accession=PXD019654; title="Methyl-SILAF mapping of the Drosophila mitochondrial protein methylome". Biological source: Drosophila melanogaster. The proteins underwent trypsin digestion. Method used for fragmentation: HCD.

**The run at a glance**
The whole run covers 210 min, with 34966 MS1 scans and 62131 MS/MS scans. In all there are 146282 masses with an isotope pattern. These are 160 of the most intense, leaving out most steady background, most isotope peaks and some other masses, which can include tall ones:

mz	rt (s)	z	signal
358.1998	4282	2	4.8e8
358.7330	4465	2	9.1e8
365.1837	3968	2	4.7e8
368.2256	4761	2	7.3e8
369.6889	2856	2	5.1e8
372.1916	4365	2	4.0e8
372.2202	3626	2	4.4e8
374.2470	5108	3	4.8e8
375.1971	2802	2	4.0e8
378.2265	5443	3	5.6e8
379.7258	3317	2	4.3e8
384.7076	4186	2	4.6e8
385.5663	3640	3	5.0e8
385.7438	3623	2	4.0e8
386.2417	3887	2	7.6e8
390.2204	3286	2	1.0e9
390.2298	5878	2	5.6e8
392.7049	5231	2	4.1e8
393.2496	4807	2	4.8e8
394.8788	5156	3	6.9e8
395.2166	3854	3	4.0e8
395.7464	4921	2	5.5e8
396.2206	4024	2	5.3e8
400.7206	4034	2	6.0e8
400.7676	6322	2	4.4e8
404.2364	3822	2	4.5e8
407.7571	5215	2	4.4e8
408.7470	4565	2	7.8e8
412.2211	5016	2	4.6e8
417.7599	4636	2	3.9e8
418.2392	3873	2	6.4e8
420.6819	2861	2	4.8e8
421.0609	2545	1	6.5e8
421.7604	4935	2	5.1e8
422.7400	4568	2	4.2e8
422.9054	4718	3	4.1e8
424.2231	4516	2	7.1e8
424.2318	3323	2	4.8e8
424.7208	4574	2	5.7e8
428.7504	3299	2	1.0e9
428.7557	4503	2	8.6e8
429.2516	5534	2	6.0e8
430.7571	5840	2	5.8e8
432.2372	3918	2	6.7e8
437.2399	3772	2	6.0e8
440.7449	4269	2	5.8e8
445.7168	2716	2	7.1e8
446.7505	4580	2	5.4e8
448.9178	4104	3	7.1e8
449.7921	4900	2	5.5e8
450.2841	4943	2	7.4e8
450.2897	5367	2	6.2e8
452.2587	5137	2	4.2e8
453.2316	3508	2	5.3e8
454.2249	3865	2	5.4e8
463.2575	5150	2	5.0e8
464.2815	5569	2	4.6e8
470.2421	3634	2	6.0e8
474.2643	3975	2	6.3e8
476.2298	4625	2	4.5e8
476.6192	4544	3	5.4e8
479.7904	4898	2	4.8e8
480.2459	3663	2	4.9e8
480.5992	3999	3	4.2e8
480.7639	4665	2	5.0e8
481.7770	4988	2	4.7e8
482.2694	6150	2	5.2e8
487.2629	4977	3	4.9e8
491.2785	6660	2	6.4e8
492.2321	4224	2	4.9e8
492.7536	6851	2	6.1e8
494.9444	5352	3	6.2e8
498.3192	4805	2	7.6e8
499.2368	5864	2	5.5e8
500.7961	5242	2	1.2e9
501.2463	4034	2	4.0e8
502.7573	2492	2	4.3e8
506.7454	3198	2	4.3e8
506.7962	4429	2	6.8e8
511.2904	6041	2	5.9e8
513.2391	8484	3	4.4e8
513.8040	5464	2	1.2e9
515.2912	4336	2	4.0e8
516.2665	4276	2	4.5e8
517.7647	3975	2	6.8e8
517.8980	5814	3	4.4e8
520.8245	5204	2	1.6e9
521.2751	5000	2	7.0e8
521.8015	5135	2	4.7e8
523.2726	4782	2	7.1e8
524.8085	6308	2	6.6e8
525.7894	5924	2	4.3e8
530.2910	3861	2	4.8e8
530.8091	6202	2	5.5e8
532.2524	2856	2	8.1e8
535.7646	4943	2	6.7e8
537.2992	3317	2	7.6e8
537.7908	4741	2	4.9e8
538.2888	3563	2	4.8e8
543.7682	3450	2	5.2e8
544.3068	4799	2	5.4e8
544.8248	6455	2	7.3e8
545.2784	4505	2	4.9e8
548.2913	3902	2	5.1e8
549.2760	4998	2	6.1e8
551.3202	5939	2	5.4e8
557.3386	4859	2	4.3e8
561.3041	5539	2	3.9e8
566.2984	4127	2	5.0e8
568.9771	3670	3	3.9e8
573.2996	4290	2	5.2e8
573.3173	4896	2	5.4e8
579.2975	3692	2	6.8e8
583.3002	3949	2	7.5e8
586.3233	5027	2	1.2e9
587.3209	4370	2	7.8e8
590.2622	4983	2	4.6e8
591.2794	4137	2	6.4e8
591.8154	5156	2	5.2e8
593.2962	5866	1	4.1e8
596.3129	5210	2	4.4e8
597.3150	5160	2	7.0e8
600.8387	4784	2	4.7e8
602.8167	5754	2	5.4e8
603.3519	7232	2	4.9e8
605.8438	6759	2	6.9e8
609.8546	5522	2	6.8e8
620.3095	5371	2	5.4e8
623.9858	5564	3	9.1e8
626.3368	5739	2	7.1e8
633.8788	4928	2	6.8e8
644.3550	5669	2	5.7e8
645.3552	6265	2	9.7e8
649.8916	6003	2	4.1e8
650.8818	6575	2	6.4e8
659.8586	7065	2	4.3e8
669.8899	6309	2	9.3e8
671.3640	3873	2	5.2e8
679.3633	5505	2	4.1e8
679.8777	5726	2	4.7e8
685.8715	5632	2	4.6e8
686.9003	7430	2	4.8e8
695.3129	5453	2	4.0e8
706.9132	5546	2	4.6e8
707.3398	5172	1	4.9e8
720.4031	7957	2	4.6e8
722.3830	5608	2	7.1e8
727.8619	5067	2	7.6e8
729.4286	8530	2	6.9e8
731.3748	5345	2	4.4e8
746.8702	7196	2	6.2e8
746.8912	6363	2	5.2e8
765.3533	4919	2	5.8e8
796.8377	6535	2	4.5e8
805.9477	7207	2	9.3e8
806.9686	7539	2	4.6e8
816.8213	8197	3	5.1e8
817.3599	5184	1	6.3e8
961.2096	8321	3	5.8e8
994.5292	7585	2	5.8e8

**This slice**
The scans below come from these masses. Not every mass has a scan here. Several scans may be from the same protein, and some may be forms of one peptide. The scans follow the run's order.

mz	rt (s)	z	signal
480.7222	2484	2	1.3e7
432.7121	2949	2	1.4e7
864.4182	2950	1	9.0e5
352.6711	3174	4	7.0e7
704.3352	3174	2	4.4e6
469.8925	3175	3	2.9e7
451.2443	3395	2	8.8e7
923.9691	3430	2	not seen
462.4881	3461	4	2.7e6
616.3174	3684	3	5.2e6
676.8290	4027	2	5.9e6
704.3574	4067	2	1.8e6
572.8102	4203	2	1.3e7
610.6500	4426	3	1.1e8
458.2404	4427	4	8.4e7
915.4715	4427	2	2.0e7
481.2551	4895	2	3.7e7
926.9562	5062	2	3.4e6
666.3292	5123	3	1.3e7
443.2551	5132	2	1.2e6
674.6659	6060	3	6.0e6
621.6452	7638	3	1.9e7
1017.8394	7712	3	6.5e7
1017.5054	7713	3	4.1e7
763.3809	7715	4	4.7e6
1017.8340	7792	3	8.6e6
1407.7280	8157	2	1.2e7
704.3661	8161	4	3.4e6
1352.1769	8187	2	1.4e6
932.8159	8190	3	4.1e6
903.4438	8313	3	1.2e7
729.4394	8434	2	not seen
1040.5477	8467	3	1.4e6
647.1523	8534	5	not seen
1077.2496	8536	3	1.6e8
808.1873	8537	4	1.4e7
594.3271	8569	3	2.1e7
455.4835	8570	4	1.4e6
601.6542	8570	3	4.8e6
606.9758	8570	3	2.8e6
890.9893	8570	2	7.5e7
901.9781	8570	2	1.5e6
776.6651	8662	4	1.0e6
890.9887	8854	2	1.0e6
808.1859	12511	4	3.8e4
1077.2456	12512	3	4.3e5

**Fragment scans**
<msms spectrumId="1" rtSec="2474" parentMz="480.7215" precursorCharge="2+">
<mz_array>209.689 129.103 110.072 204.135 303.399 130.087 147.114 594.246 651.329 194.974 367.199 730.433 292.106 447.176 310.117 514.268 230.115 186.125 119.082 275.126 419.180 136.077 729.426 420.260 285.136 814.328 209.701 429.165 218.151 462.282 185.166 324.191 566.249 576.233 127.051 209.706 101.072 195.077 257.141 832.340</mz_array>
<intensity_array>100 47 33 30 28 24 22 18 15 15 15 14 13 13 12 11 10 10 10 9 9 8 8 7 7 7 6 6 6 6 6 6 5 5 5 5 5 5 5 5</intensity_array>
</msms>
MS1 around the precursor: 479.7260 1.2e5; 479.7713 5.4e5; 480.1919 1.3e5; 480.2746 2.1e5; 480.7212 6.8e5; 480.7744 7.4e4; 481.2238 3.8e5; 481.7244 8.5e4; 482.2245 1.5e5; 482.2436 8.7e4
What each peak is:
147.114 → y1 +K
204.135 → y2 +G
367.199 → y3 +Y
514.268 → y4 +F
651.329 → y5 +H
310.117 → b3 +GDH
447.176 → b4 +H
594.246 → b5 +F
814.328 → b7 +YG
129.103 → y1-H2O
130.087 → y1-NH3
186.125 → y2-H2O
292.106 → b3-H2O
429.165 → b4-H2O
576.233 → b5-H2O
419.180 → a4
566.249 → a5
257.141 → HF-CO internal
275.126 → HH internal
285.136 → HF internal
110.072 → Imm-H
136.077 → Imm-Y
Best hit: GDHHFYGK, confident

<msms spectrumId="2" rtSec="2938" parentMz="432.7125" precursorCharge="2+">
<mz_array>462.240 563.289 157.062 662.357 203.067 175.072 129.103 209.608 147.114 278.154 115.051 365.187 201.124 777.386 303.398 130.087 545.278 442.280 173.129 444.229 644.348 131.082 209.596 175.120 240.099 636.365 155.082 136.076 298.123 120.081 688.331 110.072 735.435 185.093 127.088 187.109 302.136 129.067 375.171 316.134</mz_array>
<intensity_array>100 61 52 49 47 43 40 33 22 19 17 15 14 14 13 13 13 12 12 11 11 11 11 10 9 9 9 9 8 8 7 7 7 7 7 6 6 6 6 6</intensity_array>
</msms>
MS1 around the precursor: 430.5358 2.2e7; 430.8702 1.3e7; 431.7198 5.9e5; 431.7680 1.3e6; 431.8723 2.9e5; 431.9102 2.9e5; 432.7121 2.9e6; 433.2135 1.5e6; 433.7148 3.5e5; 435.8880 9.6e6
What each peak is:
147.114 → y1 +K
278.154 → y2 +M
365.187 → y3 +S
462.240 → y4 +P
563.289 → y5 +T
662.357 → y6 +V
777.386 → y7 +D
203.067 → b2 +SD
302.136 → b3 +V
129.103 → y1-H2O
130.087 → y1-NH3
444.229 → y4-H2O
545.278 → y5-H2O
644.348 → y6-H2O
175.072 → a2
173.129 → VT-CO internal
185.093 → PS internal
201.124 → VT internal
298.123 → PSM-H2O internal
316.134 → PSM internal
Best hit: SDVTPSMK, confident

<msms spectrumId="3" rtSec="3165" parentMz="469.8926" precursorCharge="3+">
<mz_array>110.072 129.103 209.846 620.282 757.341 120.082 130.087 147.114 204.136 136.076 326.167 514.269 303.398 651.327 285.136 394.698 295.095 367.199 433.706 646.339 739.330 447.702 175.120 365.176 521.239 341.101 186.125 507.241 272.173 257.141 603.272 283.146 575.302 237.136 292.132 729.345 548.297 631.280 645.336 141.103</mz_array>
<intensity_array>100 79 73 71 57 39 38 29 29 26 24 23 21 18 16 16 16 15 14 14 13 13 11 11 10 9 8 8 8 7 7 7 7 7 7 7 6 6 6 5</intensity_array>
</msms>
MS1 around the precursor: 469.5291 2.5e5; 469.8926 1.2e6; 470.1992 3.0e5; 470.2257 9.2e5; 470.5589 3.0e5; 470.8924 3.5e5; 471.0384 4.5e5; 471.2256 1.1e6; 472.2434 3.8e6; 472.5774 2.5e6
Against scan 1, the neutral mass is about 447.23 Da heavier. The peaks in common include scan 1's y1, y2, y3, y4 and y5. Moved by the same mass: that scan's b3 to 757.341 (b7 here).
What each peak is:
147.114 → y1 +K
204.136 → y2 +G
367.199 → y3 +Y
514.269 → y4 +F
651.327 → y5 +H
326.167 → y5++
394.698 → y6++ +H
292.132 → b3 +GSF
620.282 → b6 +RGD
757.341 → b7 +H
447.702 → b8++ +H
521.239 → b9++ +F
631.280 → b11++ +YG
129.103 → y1-H2O
130.087 → y1-NH3
186.125 → y2-H2O
739.330 → b7-H2O
729.345 → a7
257.141 → HF-CO internal
285.136 → HF internal
110.072 → Imm-H
120.082 → Imm-F
136.076 → Imm-Y
Best hit: GSFRGDHHFYGK, confident

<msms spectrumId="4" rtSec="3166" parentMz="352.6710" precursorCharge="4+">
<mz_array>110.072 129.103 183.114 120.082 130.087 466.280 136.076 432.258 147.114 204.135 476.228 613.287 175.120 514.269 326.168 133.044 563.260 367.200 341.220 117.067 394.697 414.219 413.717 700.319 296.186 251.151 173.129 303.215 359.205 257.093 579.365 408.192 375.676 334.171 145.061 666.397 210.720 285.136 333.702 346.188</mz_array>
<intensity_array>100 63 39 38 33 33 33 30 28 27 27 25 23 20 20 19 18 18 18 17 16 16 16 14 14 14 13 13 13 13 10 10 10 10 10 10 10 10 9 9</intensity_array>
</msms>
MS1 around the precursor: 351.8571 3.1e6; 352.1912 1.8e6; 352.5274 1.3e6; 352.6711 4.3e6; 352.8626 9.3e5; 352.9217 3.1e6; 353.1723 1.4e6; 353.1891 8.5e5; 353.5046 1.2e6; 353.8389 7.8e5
The same neutral mass as scan 3, in a different charge state and at about the same time. Shared peaks include that scan's y1, y2, y3, y4, y5++ and y6++.
What each peak is:
147.114 → y1 +K
204.135 → y2 +G
367.200 → y3 +Y
514.269 → y4 +F
326.168 → y5++ +H
394.697 → y6++ +H
145.061 → b2 +GS
129.103 → y1-H2O
130.087 → y1-NH3
117.067 → a2
285.136 → HF internal
476.228 → FRGD internal
110.072 → Imm-H
120.082 → Imm-F
136.076 → Imm-Y
Best hit: GSFRGDHHFYGK, confident

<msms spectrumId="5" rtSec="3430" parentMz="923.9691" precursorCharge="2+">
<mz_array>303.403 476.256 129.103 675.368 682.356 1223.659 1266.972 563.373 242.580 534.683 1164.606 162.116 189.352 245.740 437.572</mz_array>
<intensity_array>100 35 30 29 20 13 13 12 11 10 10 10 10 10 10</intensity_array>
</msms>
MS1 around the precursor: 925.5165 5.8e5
What each peak is:
476.256 → y4
682.356 → b6
1223.659 → b12
129.103 → y1-H2O
Best hit: KTDVTHTQAAVAM(ox)PTMK picked at isotope +1, possible

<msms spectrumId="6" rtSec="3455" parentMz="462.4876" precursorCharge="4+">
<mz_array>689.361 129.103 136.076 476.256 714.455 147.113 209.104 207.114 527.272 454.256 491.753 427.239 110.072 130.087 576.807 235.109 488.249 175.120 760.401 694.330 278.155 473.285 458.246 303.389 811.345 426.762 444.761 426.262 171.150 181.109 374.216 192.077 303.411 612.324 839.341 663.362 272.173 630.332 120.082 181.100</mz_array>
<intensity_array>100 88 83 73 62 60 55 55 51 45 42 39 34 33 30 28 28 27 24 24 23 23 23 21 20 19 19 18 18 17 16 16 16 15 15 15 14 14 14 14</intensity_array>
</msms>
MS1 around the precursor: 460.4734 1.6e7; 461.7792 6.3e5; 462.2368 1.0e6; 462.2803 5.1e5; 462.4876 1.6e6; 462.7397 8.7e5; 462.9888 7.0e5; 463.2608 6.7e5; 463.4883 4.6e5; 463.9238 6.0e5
What each peak is:
147.113 → y1 +K
278.155 → y2 +M
476.256 → y4 +PT
694.330 → y6 +AM(ox)
491.753 → b9++
527.272 → b10++ +A
576.807 → b11++ +V
612.324 → b12++ +A
129.103 → y1-H2O
130.087 → y1-NH3
181.100 → y3-H2O++
458.246 → y4-H2O
630.332 → y6-CH4SO
110.072 → Imm-H
Best hit: KTDVTHTQAAVAM(ox)PTMK picked at isotope +1, probable

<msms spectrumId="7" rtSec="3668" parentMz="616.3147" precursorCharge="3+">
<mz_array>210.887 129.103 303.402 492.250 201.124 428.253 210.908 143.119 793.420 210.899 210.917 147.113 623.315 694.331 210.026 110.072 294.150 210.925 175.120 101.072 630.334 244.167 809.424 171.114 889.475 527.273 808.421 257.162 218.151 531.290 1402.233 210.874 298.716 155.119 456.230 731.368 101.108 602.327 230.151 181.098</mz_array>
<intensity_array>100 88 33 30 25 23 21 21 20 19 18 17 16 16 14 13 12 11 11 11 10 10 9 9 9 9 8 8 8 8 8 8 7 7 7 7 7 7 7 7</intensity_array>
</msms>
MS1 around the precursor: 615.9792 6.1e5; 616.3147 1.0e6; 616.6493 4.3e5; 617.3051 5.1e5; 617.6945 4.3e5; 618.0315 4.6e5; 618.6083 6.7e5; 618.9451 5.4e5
What each peak is:
147.113 → y1 +K
294.150 → y2 +M(ox)
492.250 → y4 +PT
694.331 → y6 +AM
230.151 → b2 +KT
456.230 → b8++
527.273 → b10++ +AA
129.103 → y1-H2O
428.253 → y4-CH4SO
630.334 → y6-CH4SO
101.108 → a1
101.072 → Imm-Q
110.072 → Imm-H
Best hit: KTDVTHTQAAVAMPTM(ox)K picked at isotope +1, probable

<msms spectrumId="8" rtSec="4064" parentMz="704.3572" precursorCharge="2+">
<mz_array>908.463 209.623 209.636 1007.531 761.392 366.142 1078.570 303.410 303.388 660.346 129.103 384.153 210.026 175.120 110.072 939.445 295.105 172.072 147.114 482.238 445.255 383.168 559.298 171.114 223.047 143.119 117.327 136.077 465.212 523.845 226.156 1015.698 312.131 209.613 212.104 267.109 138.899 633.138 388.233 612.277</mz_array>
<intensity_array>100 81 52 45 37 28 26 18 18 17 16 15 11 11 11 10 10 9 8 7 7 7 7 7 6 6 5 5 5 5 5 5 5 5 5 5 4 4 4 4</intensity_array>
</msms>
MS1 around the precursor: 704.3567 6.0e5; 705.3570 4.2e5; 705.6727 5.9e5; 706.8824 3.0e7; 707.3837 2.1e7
What each peak is:
175.120 → y1 +R
388.233 → y4 +AAA
445.255 → y5 +G
559.298 → y6 +N
660.346 → y7 +T
761.392 → y8 +T
908.463 → y9 +F
1007.531 → y10 +V
1078.570 → y11 +A
172.072 → b2 +GN
312.131 → b4-H2O
383.168 → b5-H2O
384.153 → b5-NH3
482.238 → b6-H2O
143.119 → AV-CO internal
171.114 → AV internal
Best hit: GNGTAVFTTNGAAAR, confident

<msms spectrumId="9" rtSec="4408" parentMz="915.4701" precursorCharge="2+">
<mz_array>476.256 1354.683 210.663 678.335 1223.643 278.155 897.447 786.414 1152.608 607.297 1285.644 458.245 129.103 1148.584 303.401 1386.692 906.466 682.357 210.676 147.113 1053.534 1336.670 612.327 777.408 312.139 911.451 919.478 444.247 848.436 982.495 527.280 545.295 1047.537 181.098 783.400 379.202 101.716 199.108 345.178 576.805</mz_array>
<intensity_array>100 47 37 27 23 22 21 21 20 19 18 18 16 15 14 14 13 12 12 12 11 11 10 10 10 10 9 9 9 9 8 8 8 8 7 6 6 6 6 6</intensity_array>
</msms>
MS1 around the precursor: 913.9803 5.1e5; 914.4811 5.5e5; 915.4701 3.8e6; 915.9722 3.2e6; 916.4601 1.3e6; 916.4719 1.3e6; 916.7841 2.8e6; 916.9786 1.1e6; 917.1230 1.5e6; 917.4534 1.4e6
What each peak is:
147.113 → y1 +K
278.155 → y2 +M
379.202 → y3 +T
476.256 → y4 +P
607.297 → y5 +M
678.335 → y6 +A
777.408 → y7 +V
848.436 → y8 +A
919.478 → y9 +A
1047.537 → y10 +Q
1148.584 → y11 +T
1285.644 → y12 +H
1386.692 → y13 +T
345.178 → b3 +KTD
444.247 → b4 +V
545.295 → b5 +T
682.357 → b6 +H
783.400 → b7 +T
982.495 → b9 +QA
1053.534 → b10 +A
1152.608 → b11 +V
576.805 → b11++
1223.643 → b12 +A
612.327 → b12++
1354.683 → b13 +M
129.103 → y1-H2O
458.245 → y4-H2O
1336.670 → b13-H2O
906.466 → parent-H2O++
181.098 → PT-H2O internal
199.108 → PT internal
Best hit: KTDVTHTQAAVAMPTMK, confident

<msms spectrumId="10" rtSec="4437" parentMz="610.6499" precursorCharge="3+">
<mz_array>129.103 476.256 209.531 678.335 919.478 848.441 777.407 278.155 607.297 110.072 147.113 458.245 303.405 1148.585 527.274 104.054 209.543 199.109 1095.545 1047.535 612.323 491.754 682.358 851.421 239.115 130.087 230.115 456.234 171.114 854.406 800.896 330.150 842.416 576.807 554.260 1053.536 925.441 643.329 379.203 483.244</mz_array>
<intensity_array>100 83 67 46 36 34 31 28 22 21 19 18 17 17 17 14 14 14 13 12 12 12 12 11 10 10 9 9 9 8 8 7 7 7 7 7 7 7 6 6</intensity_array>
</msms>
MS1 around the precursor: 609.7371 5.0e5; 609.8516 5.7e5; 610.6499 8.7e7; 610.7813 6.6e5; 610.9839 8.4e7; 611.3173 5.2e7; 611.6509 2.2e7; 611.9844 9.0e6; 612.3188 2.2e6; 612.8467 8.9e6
Same neutral mass as scan 9, at another charge and at about the same time. Recurring here: scan 9's y4, y5, y6, y7, y8, y9, y10 and y11.
What each peak is:
147.113 → y1 +K
278.155 → y2 +M
379.203 → y3 +T
476.256 → y4 +P
607.297 → y5 +M
678.335 → y6 +A
777.407 → y7 +V
848.441 → y8 +A
919.478 → y9 +A
1047.535 → y10 +Q
1148.585 → y11 +T
643.329 → y12++ +H
800.896 → y15++ +DVT
851.421 → y16++ +T
682.358 → b6
456.234 → b8++ +TQ
491.754 → b9++ +A
1053.536 → b10 +A
527.274 → b10++
576.807 → b11++ +V
612.323 → b12++ +A
842.416 → b16++
129.103 → y1-H2O
130.087 → y1-NH3
458.245 → y4-H2O
483.244 → b9-NH3++
171.114 → AV internal
199.109 → PT internal
230.115 → TQ internal
239.115 → TH internal
330.150 → MPT internal
104.054 → Imm-M
110.072 → Imm-H
Best hit: KTDVTHTQAAVAMPTMK, confident

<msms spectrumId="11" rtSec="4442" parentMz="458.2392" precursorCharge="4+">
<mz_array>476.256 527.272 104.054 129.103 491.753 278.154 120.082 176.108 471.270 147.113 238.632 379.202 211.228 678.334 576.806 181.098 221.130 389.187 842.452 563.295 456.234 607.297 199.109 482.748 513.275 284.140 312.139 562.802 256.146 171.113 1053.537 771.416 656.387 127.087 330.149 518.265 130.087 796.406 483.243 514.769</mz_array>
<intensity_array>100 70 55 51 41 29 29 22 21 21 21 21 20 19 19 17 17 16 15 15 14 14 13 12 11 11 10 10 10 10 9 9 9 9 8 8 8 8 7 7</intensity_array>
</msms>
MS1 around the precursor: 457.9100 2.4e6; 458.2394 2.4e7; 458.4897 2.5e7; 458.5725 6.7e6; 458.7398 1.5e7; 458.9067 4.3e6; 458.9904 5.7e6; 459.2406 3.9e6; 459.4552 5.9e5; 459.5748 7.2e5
Same neutral mass as scan 10, at another charge and at about the same time. Recurring here: that scan's b10++, b11++, y1, y2, y3, y4, y5 and y6.
What each peak is:
147.113 → y1 +K
278.154 → y2 +M
379.202 → y3 +T
476.256 → y4 +P
238.632 → y4++
607.297 → y5 +M
678.334 → y6 +A
456.234 → b8++
491.753 → b9++ +A
1053.537 → b10 +A
527.272 → b10++
576.806 → b11++ +V
518.265 → b15+++
129.103 → y1-H2O
130.087 → y1-NH3
181.098 → y3-H2O++
482.748 → b9-H2O++
483.243 → b9-NH3++
171.113 → AV internal
199.109 → PT internal
312.139 → MPT-H2O internal
330.149 → MPT internal
104.054 → Imm-M
Best hit: KTDVTHTQAAVAMPTMK, confident

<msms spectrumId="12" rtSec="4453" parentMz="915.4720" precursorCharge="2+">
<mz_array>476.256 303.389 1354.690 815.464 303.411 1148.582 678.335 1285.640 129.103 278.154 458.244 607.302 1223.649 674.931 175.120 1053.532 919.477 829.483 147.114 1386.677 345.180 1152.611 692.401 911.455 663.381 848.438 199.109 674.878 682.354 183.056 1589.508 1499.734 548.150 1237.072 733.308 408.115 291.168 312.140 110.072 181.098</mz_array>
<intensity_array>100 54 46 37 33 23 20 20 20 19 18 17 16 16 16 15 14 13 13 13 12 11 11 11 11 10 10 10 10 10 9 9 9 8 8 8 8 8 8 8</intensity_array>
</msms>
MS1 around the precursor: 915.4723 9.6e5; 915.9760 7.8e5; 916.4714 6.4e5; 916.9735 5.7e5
The same neutral mass as scan 10, at another charge and at about the same time. The peaks in common include that scan's y1, y2, y4, y5, y6, y8, y9 and y11.
What each peak is:
147.114 → y1 +K
278.154 → y2 +M
476.256 → y4 +PT
607.302 → y5 +M
678.335 → y6 +A
848.438 → y8 +AV
919.477 → y9 +A
1148.582 → y11 +TQ
1285.640 → y12 +H
1386.677 → y13 +T
345.180 → b3 +KTD
682.354 → b6 +VTH
911.455 → b8 +TQ
1053.532 → b10 +AA
1152.611 → b11 +V
1223.649 → b12 +A
1354.690 → b13 +M
129.103 → y1-H2O
458.244 → y4-H2O
181.098 → PT-H2O internal
199.109 → PT internal
110.072 → Imm-H
Best hit: KTDVTHTQAAVAMPTMK, confident

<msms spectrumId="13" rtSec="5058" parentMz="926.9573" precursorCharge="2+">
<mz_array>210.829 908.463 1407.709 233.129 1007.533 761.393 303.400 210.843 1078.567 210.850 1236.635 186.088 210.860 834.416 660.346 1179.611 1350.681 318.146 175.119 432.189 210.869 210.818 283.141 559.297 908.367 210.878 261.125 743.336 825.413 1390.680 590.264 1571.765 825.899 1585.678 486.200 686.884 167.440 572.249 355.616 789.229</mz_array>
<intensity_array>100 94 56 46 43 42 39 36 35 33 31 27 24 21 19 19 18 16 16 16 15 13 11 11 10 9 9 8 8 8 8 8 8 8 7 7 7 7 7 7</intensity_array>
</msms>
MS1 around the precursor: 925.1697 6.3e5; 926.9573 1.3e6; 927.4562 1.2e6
Against scan 8, the neutral mass is about 445.20 Da heavier. Recurring here: that scan's y1, y6, y7, y8, y9, y10 and y11.
What each peak is:
175.119 → y1 +R
559.297 → y6
660.346 → y7 +T
761.393 → y8 +T
908.463 → y9 +F
1007.533 → y10 +V
1078.567 → y11 +A
1179.611 → y12 +T
1236.635 → y13 +G
1350.681 → y14 +N
1407.709 → y15 +G
834.416 → y17++ +PY
186.088 → b2 +AN
283.141 → b3 +P
1390.680 → y15-NH3
825.413 → y17-H2O++
825.899 → y17-NH3++
486.200 → b5-NH3
233.129 → PY-CO internal
261.125 → PY internal
318.146 → PYG internal
432.189 → NPYG internal
Best hit: ANPYGNGTAVFTTNGAAAR, confident

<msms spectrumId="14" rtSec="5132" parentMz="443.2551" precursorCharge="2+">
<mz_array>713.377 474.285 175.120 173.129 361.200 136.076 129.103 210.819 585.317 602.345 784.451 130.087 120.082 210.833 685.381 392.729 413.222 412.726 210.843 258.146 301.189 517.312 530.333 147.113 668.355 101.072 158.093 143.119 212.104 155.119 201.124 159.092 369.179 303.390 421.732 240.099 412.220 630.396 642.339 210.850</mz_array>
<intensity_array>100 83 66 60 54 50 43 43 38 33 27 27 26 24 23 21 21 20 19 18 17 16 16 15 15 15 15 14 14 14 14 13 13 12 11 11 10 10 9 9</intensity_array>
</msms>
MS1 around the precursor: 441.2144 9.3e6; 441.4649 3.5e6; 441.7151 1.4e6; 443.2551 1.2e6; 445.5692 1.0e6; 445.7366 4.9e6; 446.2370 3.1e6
What each peak is:
175.120 → y1 +R
361.200 → y2 +W
474.285 → y3 +L
602.345 → y4 +Q
685.381 → y5 +T(-h2o)
784.451 → y6 +V
392.729 → y6++
201.124 → b2 +TV
412.220 → b4 +T(-h2o)Q
158.093 → y1-NH3
585.317 → y4-NH3
668.355 → y5-NH3
173.129 → a2
212.104 → T(-h2o)Q internal
101.072 → Imm-Q
159.092 → Imm-W
Best hit: TVT(-h2o)QLWR, probable

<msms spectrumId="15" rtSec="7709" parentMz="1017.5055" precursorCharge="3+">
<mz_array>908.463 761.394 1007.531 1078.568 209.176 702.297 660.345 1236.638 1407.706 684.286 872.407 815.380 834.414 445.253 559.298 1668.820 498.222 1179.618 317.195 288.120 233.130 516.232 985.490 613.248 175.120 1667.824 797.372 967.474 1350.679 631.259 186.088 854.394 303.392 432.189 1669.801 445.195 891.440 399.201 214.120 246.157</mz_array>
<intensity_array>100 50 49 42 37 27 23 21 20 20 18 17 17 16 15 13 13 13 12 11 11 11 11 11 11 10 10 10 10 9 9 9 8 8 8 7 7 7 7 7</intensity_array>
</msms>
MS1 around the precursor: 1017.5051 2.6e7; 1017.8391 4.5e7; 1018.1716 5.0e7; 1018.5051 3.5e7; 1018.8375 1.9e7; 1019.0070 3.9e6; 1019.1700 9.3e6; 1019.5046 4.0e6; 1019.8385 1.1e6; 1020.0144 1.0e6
Relative to scan 13, the neutral mass is about 1197.59 Da heavier. Recurring here: scan 13's y9, y10, y11, y12, y13, y14, y15 and y17++.
What each peak is:
175.120 → y1 +R
246.157 → y2 +A
317.195 → y3 +A
445.253 → y5 +GA
559.298 → y6 +N
660.345 → y7 +T
761.394 → y8 +T
908.463 → y9 +F
1007.531 → y10 +V
1078.568 → y11 +A
1179.618 → y12 +T
1236.638 → y13 +G
1350.679 → y14 +N
1407.706 → y15 +G
1667.824 → y17 +PY
834.414 → y17++
891.440 → y18++ +N
288.120 → b3 +ADT
516.232 → b5 +LD
631.259 → b6 +D
702.297 → b7 +A
815.380 → b8 +I
872.407 → b9 +G
985.490 → b10 +I
498.222 → b5-H2O
613.248 → b6-H2O
684.286 → b7-H2O
797.372 → b8-H2O
854.394 → b9-H2O
967.474 → b10-H2O
186.088 → NA internal
214.120 → VN internal
399.201 → VNAN internal
432.189 → NPYG internal
445.195 → DTLD internal
1668.820 → y17 iso1
Best hit: ADTLDDAIGIVNANPYGNGTAVFTTNGAAAR, confident

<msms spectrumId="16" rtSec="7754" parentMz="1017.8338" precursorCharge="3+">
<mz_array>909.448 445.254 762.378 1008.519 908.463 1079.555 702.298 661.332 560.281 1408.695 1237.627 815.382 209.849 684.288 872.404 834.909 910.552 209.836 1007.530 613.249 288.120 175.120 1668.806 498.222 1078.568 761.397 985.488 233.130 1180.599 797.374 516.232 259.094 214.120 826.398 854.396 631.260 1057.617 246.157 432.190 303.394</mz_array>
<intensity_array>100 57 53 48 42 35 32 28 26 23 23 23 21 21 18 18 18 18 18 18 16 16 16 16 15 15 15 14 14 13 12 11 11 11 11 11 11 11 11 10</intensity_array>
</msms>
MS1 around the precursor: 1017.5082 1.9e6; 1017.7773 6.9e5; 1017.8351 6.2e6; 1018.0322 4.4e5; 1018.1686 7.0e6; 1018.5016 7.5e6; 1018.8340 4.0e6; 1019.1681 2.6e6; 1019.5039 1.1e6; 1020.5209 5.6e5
Compared with scan 15, the neutral mass is about 0.98 Da heavier. Shared peaks include that scan's b6, b7, b8, b9, b10, y1, y2 and y5. Moved by the same mass: scan 15's y6 to 560.281, y7 to 661.332, y8 to 762.378, y9 to 909.448, y10 to 1008.519.
What each peak is:
175.120 → y1 +R
246.157 → y2 +A
445.254 → y5 +GAA
560.281 → y6 +N(deam)
661.332 → y7 +T
762.378 → y8 +T
909.448 → y9 +F
1008.519 → y10 +V
1079.555 → y11 +A
1180.599 → y12 +T
1237.627 → y13 +G
1408.695 → y15 +GN
1668.806 → y17 +PY
834.909 → y17++
288.120 → b3 +ADT
516.232 → b5 +LD
631.260 → b6 +D
702.298 → b7 +A
815.382 → b8 +I
872.404 → b9 +G
985.488 → b10 +I
826.398 → y17-NH3++
498.222 → b5-H2O
613.249 → b6-H2O
684.288 → b7-H2O
797.374 → b8-H2O
854.396 → b9-H2O
214.120 → VN internal
432.190 → NPYG internal
Best hit: ADTLDDAIGIVNANPYGNGTAVFTTN(deam)GAAAR, confident

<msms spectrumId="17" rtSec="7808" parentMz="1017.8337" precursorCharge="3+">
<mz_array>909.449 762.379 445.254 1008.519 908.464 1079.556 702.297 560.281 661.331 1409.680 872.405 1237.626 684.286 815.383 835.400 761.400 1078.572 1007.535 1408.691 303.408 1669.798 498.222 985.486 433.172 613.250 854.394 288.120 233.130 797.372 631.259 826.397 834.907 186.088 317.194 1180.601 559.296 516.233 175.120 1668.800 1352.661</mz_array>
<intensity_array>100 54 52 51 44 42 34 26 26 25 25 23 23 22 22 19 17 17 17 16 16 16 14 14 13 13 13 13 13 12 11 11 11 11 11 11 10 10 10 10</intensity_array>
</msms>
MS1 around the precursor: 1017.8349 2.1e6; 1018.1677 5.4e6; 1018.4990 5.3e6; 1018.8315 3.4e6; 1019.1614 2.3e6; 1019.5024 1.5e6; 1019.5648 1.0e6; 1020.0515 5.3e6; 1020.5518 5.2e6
The same precursor as scan 16. The peaks in common include that scan's y9, y10, y11, y12, y13, y15, y17 and y17++.
What each peak is:
175.120 → y1 +R
317.194 → y3 +AA
445.254 → y5 +GA
560.281 → y6 +N(deam)
661.331 → y7 +T
762.379 → y8 +T
909.449 → y9 +F
1008.519 → y10 +V
1079.556 → y11 +A
1180.601 → y12 +T
1237.626 → y13 +G
1408.691 → y15 +GN
1668.800 → y17 +PY
834.907 → y17++
288.120 → b3 +ADT
516.233 → b5 +LD
631.259 → b6 +D
702.297 → b7 +A
815.383 → b8 +I
872.405 → b9 +G
985.486 → b10 +I
826.397 → y17-NH3++
498.222 → b5-H2O
613.250 → b6-H2O
684.286 → b7-H2O
797.372 → b8-H2O
854.394 → b9-H2O
186.088 → NA internal
1669.798 → y17 iso1
Best hit: ADTLDDAIGIVNANPYGNGTAVFTTN(deam)GAAAR, confident

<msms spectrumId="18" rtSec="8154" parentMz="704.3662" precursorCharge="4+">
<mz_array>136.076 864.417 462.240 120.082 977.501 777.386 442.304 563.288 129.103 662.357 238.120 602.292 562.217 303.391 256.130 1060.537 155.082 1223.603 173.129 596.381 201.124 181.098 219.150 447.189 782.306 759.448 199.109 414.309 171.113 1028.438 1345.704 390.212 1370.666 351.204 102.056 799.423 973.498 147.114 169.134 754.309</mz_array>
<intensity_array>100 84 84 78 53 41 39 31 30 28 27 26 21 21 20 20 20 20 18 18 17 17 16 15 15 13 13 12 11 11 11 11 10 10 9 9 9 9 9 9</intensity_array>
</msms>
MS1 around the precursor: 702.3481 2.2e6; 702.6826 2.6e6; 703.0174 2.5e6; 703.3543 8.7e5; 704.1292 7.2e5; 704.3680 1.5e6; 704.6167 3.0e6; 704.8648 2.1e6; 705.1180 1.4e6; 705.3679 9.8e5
Against scan 2, this peptide measures about 1950.03 Da heavier. The peaks in common include that scan's y1, y4, y5, y6 and y7.
What each peak is:
147.114 → y1 +K
462.240 → y4 +PSM
563.288 → y5 +T
662.357 → y6 +V
777.386 → y7 +D
864.417 → y8 +S
977.501 → y9 +L
1345.704 → y13
442.304 → b4
596.381 → b6 +PG
759.448 → b7 +Y
1060.537 → b10 +EDG
1223.603 → b11 +Y
1370.666 → b12 +F
129.103 → y1-H2O
414.309 → a4
155.082 → PG internal
171.113 → PT-CO internal
173.129 → TV-CO internal
181.098 → PT-H2O internal
199.109 → PT internal
201.124 → TV internal
238.120 → GPT-H2O internal
256.130 → GPT internal
447.189 → PGYE internal
562.217 → PGYED internal
102.056 → Imm-E
120.082 → Imm-F
136.076 → Imm-Y
Best hit: KITVPGYEDGYFVGPTILSDVTPSMK, confident

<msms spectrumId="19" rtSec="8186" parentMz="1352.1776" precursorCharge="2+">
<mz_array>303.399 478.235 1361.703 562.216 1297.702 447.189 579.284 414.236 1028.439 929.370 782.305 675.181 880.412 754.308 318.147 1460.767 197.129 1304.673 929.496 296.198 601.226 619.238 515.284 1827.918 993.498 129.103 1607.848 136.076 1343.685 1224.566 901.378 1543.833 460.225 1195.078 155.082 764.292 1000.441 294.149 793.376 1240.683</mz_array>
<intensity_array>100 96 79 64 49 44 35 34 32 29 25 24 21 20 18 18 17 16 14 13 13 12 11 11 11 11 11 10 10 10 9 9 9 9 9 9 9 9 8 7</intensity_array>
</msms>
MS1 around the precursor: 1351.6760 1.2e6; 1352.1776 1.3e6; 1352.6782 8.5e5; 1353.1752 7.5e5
What each peak is:
294.149 → y2 +M(ox)K
478.235 → y4 +PS
579.284 → y5 +T
793.376 → y7 +DV
880.412 → y8 +S
993.498 → y9 +L
1304.673 → y12 +PTI
1361.703 → y13 +G
1460.767 → y14 +V
1607.848 → y15 +F
1827.918 → y17 +GY
1195.078 → y22++
129.103 → y1-H2O
414.236 → y4-CH4SO
460.225 → y4-H2O
515.284 → y5-CH4SO
929.496 → y9-CH4SO
1240.683 → y12-CH4SO
1297.702 → y13-CH4SO
1343.685 → y13-H2O
1543.833 → y15-CH4SO
197.129 → b2-H2O
296.198 → b3-H2O
1224.566 → b11-H2O
155.082 → PG internal
318.147 → PGY internal
447.189 → PGYE internal
562.216 → PGYED internal
619.238 → PGYEDG internal
136.076 → Imm-Y
Best hit: ITVPGYEDGYFVGPTILSDVTPSM(ox)K picked at isotope +1, confident

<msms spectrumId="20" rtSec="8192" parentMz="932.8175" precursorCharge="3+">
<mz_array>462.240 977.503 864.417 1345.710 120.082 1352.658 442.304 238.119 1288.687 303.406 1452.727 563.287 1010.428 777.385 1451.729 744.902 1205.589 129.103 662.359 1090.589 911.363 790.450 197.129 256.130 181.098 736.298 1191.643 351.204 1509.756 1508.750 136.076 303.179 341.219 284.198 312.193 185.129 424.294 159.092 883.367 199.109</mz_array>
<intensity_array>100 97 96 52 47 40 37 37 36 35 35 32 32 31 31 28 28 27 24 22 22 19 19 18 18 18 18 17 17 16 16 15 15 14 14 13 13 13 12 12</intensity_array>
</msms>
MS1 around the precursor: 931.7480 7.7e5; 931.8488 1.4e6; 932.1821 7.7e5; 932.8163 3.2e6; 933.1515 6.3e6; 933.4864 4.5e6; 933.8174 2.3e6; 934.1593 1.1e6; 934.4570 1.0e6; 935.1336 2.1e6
Relative to scan 18, this peptide measures about 18.01 Da lighter. Shared peaks include scan 18's b4, y4, y5, y6, y7, y8, y9 and y13. Moved by the same mass: scan 18's b11 to 1205.589, b12 to 1352.658.
What each peak is:
462.240 → y4
563.287 → y5 +T
662.359 → y6 +V
777.385 → y7 +D
864.417 → y8 +S
977.503 → y9 +L
1090.589 → y10 +I
1191.643 → y11 +T
1288.687 → y12 +P
1345.710 → y13 +G
442.304 → b4
1205.589 → b11
1352.658 → b12 +F
1451.729 → b13 +V
1508.750 → b14 +G
129.103 → y1-H2O
424.294 → b4-H2O
181.098 → PT-H2O internal
197.129 → VP internal
199.109 → PT internal
238.119 → GPT-H2O internal
256.130 → GPT internal
312.193 → PTI internal
120.082 → Imm-F
136.076 → Imm-Y
1452.727 → b13 iso1
1509.756 → b14 iso1
Best hit: KITVPGYED(-h2o)GYFVGPTILSDVTPSMK, likely; or KITVPGYE(-h2o)DGYFVGPTILSDVTPSMK, unlikely

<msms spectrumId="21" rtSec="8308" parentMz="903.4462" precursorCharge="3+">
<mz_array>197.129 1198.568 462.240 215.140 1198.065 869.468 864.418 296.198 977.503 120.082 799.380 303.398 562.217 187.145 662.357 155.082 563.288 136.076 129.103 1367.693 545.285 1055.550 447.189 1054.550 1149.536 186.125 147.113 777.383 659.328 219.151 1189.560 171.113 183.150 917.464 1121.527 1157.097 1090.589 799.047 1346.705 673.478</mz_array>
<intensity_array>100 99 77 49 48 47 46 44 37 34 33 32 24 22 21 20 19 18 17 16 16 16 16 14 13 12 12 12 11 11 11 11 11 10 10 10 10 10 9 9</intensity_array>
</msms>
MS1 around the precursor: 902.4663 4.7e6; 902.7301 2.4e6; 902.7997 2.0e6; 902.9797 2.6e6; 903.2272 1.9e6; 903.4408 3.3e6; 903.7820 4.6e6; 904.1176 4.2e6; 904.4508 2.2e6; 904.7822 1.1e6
What each peak is: -
Best hit: unidentified

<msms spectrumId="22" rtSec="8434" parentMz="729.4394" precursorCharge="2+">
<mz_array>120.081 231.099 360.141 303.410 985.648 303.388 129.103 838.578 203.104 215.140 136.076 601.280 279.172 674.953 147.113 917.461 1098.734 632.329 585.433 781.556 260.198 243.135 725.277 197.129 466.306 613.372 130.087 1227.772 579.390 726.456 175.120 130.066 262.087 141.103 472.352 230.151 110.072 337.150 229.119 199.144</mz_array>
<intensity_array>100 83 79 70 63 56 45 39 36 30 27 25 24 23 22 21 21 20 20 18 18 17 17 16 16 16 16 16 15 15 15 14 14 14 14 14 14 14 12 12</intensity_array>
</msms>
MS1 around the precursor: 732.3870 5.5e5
What each peak is:
147.113 → y1 +K
260.198 → y2 +L
472.352 → y4 +VI
585.433 → y5 +L
781.556 → y7 +PV
838.578 → y8 +G
985.648 → y9 +F
1098.734 → y10 +I
1227.772 → y11 +E
231.099 → b2 +TE
360.141 → b3 +E
129.103 → y1-H2O
130.087 → y1-NH3
203.104 → a2
197.129 → PV internal
215.140 → EI-CO internal
243.135 → EI internal
120.081 → Imm-F
Best hit: TEEIFGPVLVILK, confident

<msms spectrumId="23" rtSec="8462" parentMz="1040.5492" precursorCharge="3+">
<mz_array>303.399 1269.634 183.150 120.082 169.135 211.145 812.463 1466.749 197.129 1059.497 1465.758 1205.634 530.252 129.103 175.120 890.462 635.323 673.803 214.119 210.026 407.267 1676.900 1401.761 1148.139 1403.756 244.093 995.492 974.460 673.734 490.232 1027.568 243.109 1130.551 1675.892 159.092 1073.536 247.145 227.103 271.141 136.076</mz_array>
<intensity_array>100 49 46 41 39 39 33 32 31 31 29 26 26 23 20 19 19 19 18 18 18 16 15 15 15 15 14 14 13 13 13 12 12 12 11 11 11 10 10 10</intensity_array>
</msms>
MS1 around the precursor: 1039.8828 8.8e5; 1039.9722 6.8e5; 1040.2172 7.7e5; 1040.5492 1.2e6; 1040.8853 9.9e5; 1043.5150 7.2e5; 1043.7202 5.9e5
What each peak is:
175.120 → y1 +R
1059.497 → y9
530.252 → y9++
1269.634 → y11 +PL
635.323 → y11++
1465.758 → y13 +PV
1675.892 → y15 +PI
247.145 → b2 +FV
490.232 → b4 +NE
974.460 → b9
1073.536 → b10 +V
1130.551 → b11 +G
995.492 → y9-CH4SO
1205.634 → y11-CH4SO
1401.761 → y13-CH4SO
244.093 → DAG internal
271.141 → GVN internal
407.267 → VPIP internal
120.082 → Imm-F
1466.749 → y13 iso1
1676.900 → y15 iso1
Best hit: FVNEIDAGQVGVNVPIPVPLPM(ox)FSFTGTR picked at isotope +2, probable

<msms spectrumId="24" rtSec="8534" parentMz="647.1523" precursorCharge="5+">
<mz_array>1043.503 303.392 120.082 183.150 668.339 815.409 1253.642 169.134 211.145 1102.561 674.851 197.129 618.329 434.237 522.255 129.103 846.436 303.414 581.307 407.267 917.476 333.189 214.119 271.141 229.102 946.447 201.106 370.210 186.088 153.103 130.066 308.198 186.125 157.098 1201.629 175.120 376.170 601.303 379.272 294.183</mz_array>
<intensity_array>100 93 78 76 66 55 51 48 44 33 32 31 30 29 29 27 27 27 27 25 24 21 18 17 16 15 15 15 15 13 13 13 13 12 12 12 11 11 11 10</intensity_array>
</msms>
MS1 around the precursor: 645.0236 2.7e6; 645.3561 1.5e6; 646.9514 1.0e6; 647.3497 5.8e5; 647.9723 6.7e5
What each peak is:
175.120 → y1 +R
333.189 → y3 +GT
434.237 → y4 +T
581.307 → y5 +F
668.339 → y6 +S
815.409 → y7 +F
946.447 → y8 +M
1043.503 → y9 +P
522.255 → y9++
1253.642 → y11 +PL
618.329 → b5
846.436 → b7 +ID
917.476 → b8 +A
1102.561 → b10 +GQ
1201.629 → b11 +V
129.103 → VG-CO internal
157.098 → VG internal
169.134 → VP-CO internal
183.150 → PI-CO internal
186.088 → GQ internal
186.125 → VN-CO internal
197.129 → VP internal
201.106 → PM-CO internal
211.145 → PI internal
214.119 → VN internal
229.102 → PM internal
271.141 → GVN internal
294.183 → PVP internal
308.198 → PIP internal
370.210 → VGVN internal
376.170 → PMF internal
407.267 → VPIP internal
120.082 → Imm-F
Best hit: KFVNEIDAGQVGVNVPIPVPLPMFSFTGTR picked at isotope +2, probable

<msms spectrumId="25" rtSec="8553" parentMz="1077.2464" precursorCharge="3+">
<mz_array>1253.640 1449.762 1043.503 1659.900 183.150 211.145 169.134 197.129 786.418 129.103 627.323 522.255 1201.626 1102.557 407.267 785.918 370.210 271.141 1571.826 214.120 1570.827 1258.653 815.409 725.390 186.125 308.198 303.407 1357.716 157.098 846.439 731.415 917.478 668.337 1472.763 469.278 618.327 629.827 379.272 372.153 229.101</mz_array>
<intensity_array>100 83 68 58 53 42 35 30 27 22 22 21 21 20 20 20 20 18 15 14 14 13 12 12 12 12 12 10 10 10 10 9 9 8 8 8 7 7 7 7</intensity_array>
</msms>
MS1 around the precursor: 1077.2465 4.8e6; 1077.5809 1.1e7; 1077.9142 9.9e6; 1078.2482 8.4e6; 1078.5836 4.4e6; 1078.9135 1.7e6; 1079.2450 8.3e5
What each peak is:
668.337 → y6
815.409 → y7 +F
1043.503 → y9 +PM
522.255 → y9++
1253.640 → y11 +PL
627.323 → y11++
1449.762 → y13 +PV
725.390 → y13++
1659.900 → y15 +PI
618.327 → b5
731.415 → b6 +I
846.439 → b7 +D
917.478 → b8 +A
1102.557 → b10 +GQ
1201.626 → b11 +V
1258.653 → b12 +G
629.827 → b12++
1357.716 → b13 +V
1570.827 → b15 +NV
785.918 → b15++
129.103 → VG-CO internal
157.098 → VG internal
169.134 → VP-CO internal
183.150 → PI-CO internal
186.125 → VN-CO internal
197.129 → VP internal
211.145 → PI internal
214.120 → VN internal
229.101 → PM internal
271.141 → GVN internal
308.198 → PIP internal
370.210 → VGVN internal
372.153 → DAGQ internal
407.267 → VPIP internal
786.418 → b15++ iso1
1571.826 → b15 iso1
Best hit: KFVNEIDAGQVGVNVPIPVPLPMFSFTGTR, probable

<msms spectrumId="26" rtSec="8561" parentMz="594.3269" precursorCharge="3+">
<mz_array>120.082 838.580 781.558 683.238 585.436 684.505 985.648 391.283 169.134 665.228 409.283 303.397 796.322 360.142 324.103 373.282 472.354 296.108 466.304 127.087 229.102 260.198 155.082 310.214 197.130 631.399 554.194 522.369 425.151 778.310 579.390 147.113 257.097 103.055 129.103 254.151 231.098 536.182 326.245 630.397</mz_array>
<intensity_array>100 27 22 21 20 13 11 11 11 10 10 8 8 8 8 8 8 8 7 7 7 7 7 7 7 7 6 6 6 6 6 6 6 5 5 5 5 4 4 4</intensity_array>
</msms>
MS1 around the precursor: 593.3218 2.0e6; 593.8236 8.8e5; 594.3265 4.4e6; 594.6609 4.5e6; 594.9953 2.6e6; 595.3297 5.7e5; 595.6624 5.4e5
Compared with scan 22, this peptide measures about 323.09 Da heavier. Recurring here: scan 22's y1, y2, y4, y5, y7, y8 and y9. Shifted by that mass: that scan's b2 to 554.194 (b4 here), b3 to 683.238 (b5 here).
What each peak is:
147.113 → y1 +K
260.198 → y2 +L
373.282 → y3 +I
472.354 → y4 +V
585.436 → y5 +L
684.505 → y6 +V
781.558 → y7 +P
391.283 → y7++
838.580 → y8 +G
985.648 → y9 +F
324.103 → b2 +C(cam)Y
425.151 → b3 +T
554.194 → b4 +E
683.238 → b5 +E
796.322 → b6 +I
129.103 → y1-H2O
536.182 → b4-H2O
665.228 → b5-H2O
778.310 → b6-H2O
296.108 → a2
127.087 → GP-CO internal
155.082 → GP internal
169.134 → PV-CO internal
197.130 → PV internal
231.098 → TE internal
254.151 → GPV internal
310.214 → PVL internal
326.245 → LVI internal
360.142 → TEE internal
409.283 → PVLV internal
522.369 → PVLVI internal
120.082 → Imm-F
Best hit: C(cam)YTEEIFGPVLVILK, confident

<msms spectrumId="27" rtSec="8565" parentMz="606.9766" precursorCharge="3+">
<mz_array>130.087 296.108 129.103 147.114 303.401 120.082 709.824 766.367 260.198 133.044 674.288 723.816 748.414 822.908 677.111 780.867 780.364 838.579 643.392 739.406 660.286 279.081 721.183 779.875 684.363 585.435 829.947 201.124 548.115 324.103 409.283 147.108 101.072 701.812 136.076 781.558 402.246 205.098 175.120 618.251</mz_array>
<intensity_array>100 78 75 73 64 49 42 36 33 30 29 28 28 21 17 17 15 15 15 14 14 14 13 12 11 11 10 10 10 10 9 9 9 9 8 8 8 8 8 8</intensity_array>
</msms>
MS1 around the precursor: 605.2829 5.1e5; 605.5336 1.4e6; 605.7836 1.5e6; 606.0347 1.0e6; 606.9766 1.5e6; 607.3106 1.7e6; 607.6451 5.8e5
Relative to scan 26, this peptide measures about 37.95 Da heavier. Recurring here: scan 26's b2, y1, y2, y5, y7 and y8. Shifted by that mass: that scan's b5 to 721.183.
What each peak is:
147.114 → y1 +K
260.198 → y2 +L
585.435 → y5 +LVI
781.558 → y7 +PV
838.579 → y8 +G
748.414 → y13++
829.947 → y14++ +Y
324.103 → b2 +C(cam)Y
721.183 → b5 +TE(ca)E
129.103 → y1-H2O
130.087 → y1-NH3
739.406 → y13-H2O++
133.044 → a1
296.108 → a2
205.098 → FG internal
409.283 → PVLV internal
120.082 → Imm-F
136.076 → Imm-Y
Best hit: C(cam)YTEEIFGPVLVILK, carrying a calcium ion in place of two protons (+37.947 Da) at an undetermined site, probable

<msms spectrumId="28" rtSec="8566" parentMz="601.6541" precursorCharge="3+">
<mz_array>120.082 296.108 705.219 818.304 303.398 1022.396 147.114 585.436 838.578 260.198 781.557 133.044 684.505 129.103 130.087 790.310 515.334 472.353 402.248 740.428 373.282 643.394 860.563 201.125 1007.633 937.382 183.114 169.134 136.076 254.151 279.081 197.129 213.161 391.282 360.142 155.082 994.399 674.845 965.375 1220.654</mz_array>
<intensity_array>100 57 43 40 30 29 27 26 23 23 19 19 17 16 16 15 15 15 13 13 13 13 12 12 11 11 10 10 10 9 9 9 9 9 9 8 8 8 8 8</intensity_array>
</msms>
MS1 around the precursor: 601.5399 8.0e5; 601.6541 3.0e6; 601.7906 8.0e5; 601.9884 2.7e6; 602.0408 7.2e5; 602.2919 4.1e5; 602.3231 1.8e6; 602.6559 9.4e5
Against scan 26, this peptide measures about 21.98 Da heavier. The peaks in common include that scan's y2, y3, y4, y5, y6, y7, y7++ and y8. Moved by the same mass: that scan's b5 to 705.219, b6 to 818.304.
What each peak is:
147.114 → y1 +K
260.198 → y2 +L
373.282 → y3 +I
472.353 → y4 +V
585.436 → y5 +L
684.505 → y6 +V
781.557 → y7 +P
391.282 → y7++
838.578 → y8 +G
740.428 → y13++
705.219 → b5
818.304 → b6 +I
965.375 → b7 +F
1022.396 → b8 +G
129.103 → y1-H2O
130.087 → y1-NH3
133.044 → a1
296.108 → a2
790.310 → a6
937.382 → a7
994.399 → a8
155.082 → GP internal
169.134 → PV-CO internal
197.129 → PV internal
213.161 → VL internal
254.151 → GPV internal
120.082 → Imm-F
136.076 → Imm-Y
Best hit: C(cam)YTEEIFGPVLVILK, carrying a sodium ion in place of a proton (+21.982 Da) at an undetermined site, probable

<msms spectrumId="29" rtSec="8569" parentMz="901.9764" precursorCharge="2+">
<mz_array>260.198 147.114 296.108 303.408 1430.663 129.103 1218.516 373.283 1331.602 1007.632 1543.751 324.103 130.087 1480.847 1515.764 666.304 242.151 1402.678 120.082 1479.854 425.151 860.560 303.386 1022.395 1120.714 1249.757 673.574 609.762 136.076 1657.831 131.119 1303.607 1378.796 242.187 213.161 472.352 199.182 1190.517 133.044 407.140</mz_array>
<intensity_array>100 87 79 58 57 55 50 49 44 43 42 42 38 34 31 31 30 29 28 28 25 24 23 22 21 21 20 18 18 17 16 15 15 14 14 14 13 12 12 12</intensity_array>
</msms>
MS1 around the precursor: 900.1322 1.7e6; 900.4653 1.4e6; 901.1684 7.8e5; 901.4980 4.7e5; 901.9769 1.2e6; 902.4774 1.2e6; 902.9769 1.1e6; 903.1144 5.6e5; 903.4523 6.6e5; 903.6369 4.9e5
Same neutral mass and time as scan 28, whose b8, y2, y3 and y4 recur. So it is probably the same peptide, although on its own this scan gives no match.
What each peak is: -
Best hit: no reliable match

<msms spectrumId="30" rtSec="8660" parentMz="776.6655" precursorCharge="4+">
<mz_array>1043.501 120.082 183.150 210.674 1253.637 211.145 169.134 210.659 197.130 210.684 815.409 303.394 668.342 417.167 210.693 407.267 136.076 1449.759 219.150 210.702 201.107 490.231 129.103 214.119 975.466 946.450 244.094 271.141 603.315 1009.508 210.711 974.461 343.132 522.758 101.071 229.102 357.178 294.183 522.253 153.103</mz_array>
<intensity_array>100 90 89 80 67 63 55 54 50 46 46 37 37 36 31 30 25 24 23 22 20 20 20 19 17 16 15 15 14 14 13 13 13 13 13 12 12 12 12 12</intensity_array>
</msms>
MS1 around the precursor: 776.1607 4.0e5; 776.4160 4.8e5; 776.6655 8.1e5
What each peak is:
668.342 → y6
815.409 → y7 +F
946.450 → y8 +M
1043.501 → y9 +P
522.253 → y9++
1253.637 → y11 +PL
1449.759 → y13 +PV
490.231 → b4
603.315 → b5 +I
974.461 → b9
219.150 → a2
244.094 → DAG internal
271.141 → GVN internal
294.183 → PVP internal
357.178 → NEI internal
407.267 → VPIP internal
101.071 → Imm-Q
120.082 → Imm-F
522.758 → y9++ iso1
975.466 → b9 iso1
Best hit: FVNEIDAGQVGVNVPIPVPLPMFSFTGTR picked at isotope +2, probable

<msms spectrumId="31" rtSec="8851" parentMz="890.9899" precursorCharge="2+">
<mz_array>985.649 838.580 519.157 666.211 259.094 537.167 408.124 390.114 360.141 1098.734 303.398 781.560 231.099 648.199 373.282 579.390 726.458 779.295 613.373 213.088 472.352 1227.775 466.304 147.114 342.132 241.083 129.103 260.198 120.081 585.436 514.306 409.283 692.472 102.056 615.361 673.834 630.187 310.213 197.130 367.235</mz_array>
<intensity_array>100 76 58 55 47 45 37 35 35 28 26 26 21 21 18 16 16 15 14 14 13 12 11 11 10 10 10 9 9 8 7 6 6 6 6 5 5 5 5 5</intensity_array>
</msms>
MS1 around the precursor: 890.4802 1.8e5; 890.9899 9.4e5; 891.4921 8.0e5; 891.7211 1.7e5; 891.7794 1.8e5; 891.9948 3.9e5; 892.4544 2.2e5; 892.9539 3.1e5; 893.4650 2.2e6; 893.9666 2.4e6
Same neutral mass as scan 26, at another charge, but 5 min later. Recurring here: scan 26's y1, y2, y3, y4, y5, y7, y8 and y9.
What each peak is:
147.114 → y1 +K
260.198 → y2 +L
373.282 → y3 +I
472.352 → y4 +V
585.436 → y5 +L
781.560 → y7 +PV
838.580 → y8 +G
985.649 → y9 +F
1098.734 → y10 +I
1227.775 → y11 +E
129.103 → y1-H2O
310.213 → PVL internal
342.132 → TEE-H2O internal
360.141 → TEE internal
367.235 → GPVL internal
409.283 → PVLV internal
102.056 → Imm-E
120.081 → Imm-F
Best hit: C(cam)YTEEIFGPVLVILK, confident

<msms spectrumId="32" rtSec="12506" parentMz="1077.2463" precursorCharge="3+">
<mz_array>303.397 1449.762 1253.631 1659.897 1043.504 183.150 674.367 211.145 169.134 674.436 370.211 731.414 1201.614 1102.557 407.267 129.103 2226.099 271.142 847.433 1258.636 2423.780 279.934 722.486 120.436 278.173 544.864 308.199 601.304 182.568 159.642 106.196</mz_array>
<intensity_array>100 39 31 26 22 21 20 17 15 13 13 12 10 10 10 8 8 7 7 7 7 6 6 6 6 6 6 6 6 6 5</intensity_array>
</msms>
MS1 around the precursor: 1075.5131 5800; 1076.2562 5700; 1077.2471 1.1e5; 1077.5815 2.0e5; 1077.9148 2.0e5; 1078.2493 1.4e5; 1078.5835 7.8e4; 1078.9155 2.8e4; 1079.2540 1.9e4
Same precursor as scan 25, but 66 min later. Shared peaks include scan 25's b6, b10, b11, b12, y9, y11, y13 and y15.
What each peak is:
1043.504 → y9
1253.631 → y11 +PL
1449.762 → y13 +PV
1659.897 → y15 +PI
731.414 → b6
1102.557 → b10
1201.614 → b11 +V
601.304 → b11++
1258.636 → b12 +G
271.142 → GVN internal
308.199 → PIP internal
370.211 → VGVN internal
407.267 → VPIP internal
Best hit: KFVNEIDAGQVGVNVPIPVPLPMFSFTGTR, probable

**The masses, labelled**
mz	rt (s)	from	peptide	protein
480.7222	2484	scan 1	GDHHFYGK	CG17896
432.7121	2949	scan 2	SDVTPSMK	CG17896
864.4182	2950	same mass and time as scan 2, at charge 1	SDVTPSMK	CG17896
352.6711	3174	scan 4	GSFRGDHHFYGK	CG17896
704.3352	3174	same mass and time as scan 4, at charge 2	GSFRGDHHFYGK	CG17896
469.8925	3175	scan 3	GSFRGDHHFYGK	CG17896
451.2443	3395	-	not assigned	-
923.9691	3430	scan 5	KTDVTHTQAAVAM(ox)PTMK picked at isotope +1 (uncertain)	CG17896, if the peptide is right
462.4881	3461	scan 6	KTDVTHTQAAVAM(ox)PTMK picked at isotope +1	CG17896
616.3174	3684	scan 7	KTDVTHTQAAVAMPTM(ox)K picked at isotope +1	CG17896
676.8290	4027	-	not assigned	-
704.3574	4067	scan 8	GNGTAVFTTNGAAAR	CG17896
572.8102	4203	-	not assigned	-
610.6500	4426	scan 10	KTDVTHTQAAVAMPTMK	CG17896
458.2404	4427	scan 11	KTDVTHTQAAVAMPTMK	CG17896
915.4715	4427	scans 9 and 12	KTDVTHTQAAVAMPTMK	CG17896
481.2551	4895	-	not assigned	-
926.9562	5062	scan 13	ANPYGNGTAVFTTNGAAAR	CG17896
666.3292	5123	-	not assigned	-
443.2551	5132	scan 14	TVT(-h2o)QLWR	CG17896
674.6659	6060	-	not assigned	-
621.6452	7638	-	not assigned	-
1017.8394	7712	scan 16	ADTLDDAIGIVNANPYGNGTAVFTTN(deam)GAAAR	CG17896
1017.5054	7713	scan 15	ADTLDDAIGIVNANPYGNGTAVFTTNGAAAR	CG17896
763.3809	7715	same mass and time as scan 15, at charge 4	ADTLDDAIGIVNANPYGNGTAVFTTNGAAAR	CG17896
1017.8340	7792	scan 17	ADTLDDAIGIVNANPYGNGTAVFTTN(deam)GAAAR	CG17896
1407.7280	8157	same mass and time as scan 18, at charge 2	KITVPGYEDGYFVGPTILSDVTPSMK	CG17896
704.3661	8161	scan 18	KITVPGYEDGYFVGPTILSDVTPSMK	CG17896
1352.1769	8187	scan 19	ITVPGYEDGYFVGPTILSDVTPSM(ox)K picked at isotope +1	CG17896
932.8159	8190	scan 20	KITVPGYED(-h2o)GYFVGPTILSDVTPSMK (site uncertain)	CG17896
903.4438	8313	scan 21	not assigned	-
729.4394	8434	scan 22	TEEIFGPVLVILK	CG17896
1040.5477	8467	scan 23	FVNEIDAGQVGVNVPIPVPLPM(ox)FSFTGTR picked at isotope +2	CG17896
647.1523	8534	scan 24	KFVNEIDAGQVGVNVPIPVPLPMFSFTGTR picked at isotope +2	CG17896
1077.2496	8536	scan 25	KFVNEIDAGQVGVNVPIPVPLPMFSFTGTR	CG17896
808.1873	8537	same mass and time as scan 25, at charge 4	KFVNEIDAGQVGVNVPIPVPLPMFSFTGTR	CG17896
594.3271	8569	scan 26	C(cam)YTEEIFGPVLVILK	CG17896
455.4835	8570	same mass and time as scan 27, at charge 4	C(cam)YTEEIFGPVLVILK plus a calcium ion in place of two protons (+37.947 Da), site not determined	CG17896
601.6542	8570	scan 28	C(cam)YTEEIFGPVLVILK with a sodium ion in place of a proton (+21.982 Da); the site is not settled	CG17896
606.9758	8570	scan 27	C(cam)YTEEIFGPVLVILK and a calcium ion in place of two protons (+37.947 Da), position not fixed by the fragments	CG17896
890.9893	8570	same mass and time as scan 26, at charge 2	C(cam)YTEEIFGPVLVILK	CG17896
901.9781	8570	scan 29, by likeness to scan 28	C(cam)YTEEIFGPVLVILK + a sodium ion in place of a proton (+21.982 Da) (site open)	CG17896
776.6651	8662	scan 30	FVNEIDAGQVGVNVPIPVPLPMFSFTGTR picked at isotope +2	CG17896
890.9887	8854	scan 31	C(cam)YTEEIFGPVLVILK	CG17896
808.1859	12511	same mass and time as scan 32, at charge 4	KFVNEIDAGQVGVNVPIPVPLPMFSFTGTR	CG17896
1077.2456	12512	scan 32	KFVNEIDAGQVGVNVPIPVPLPMFSFTGTR	CG17896

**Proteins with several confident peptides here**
- Scans 1, 2, 3, 4, 6, 7, 8, 9, 10, 11, 12, 13, 14, 15, 16, 17, 18, 19, 20, 22, 23, 24, 25, 26, 27, 28, 30, 31 and 32: 14 peptides of Probable methylmalonate-semialdehyde/malonate-semialdehyde dehydrogenase [acylating], mitochondrial (CG17896, Q7KW39). These scans cover residues 373-486 and 497-520 of its 520 residues. Scan 5 may belong here too.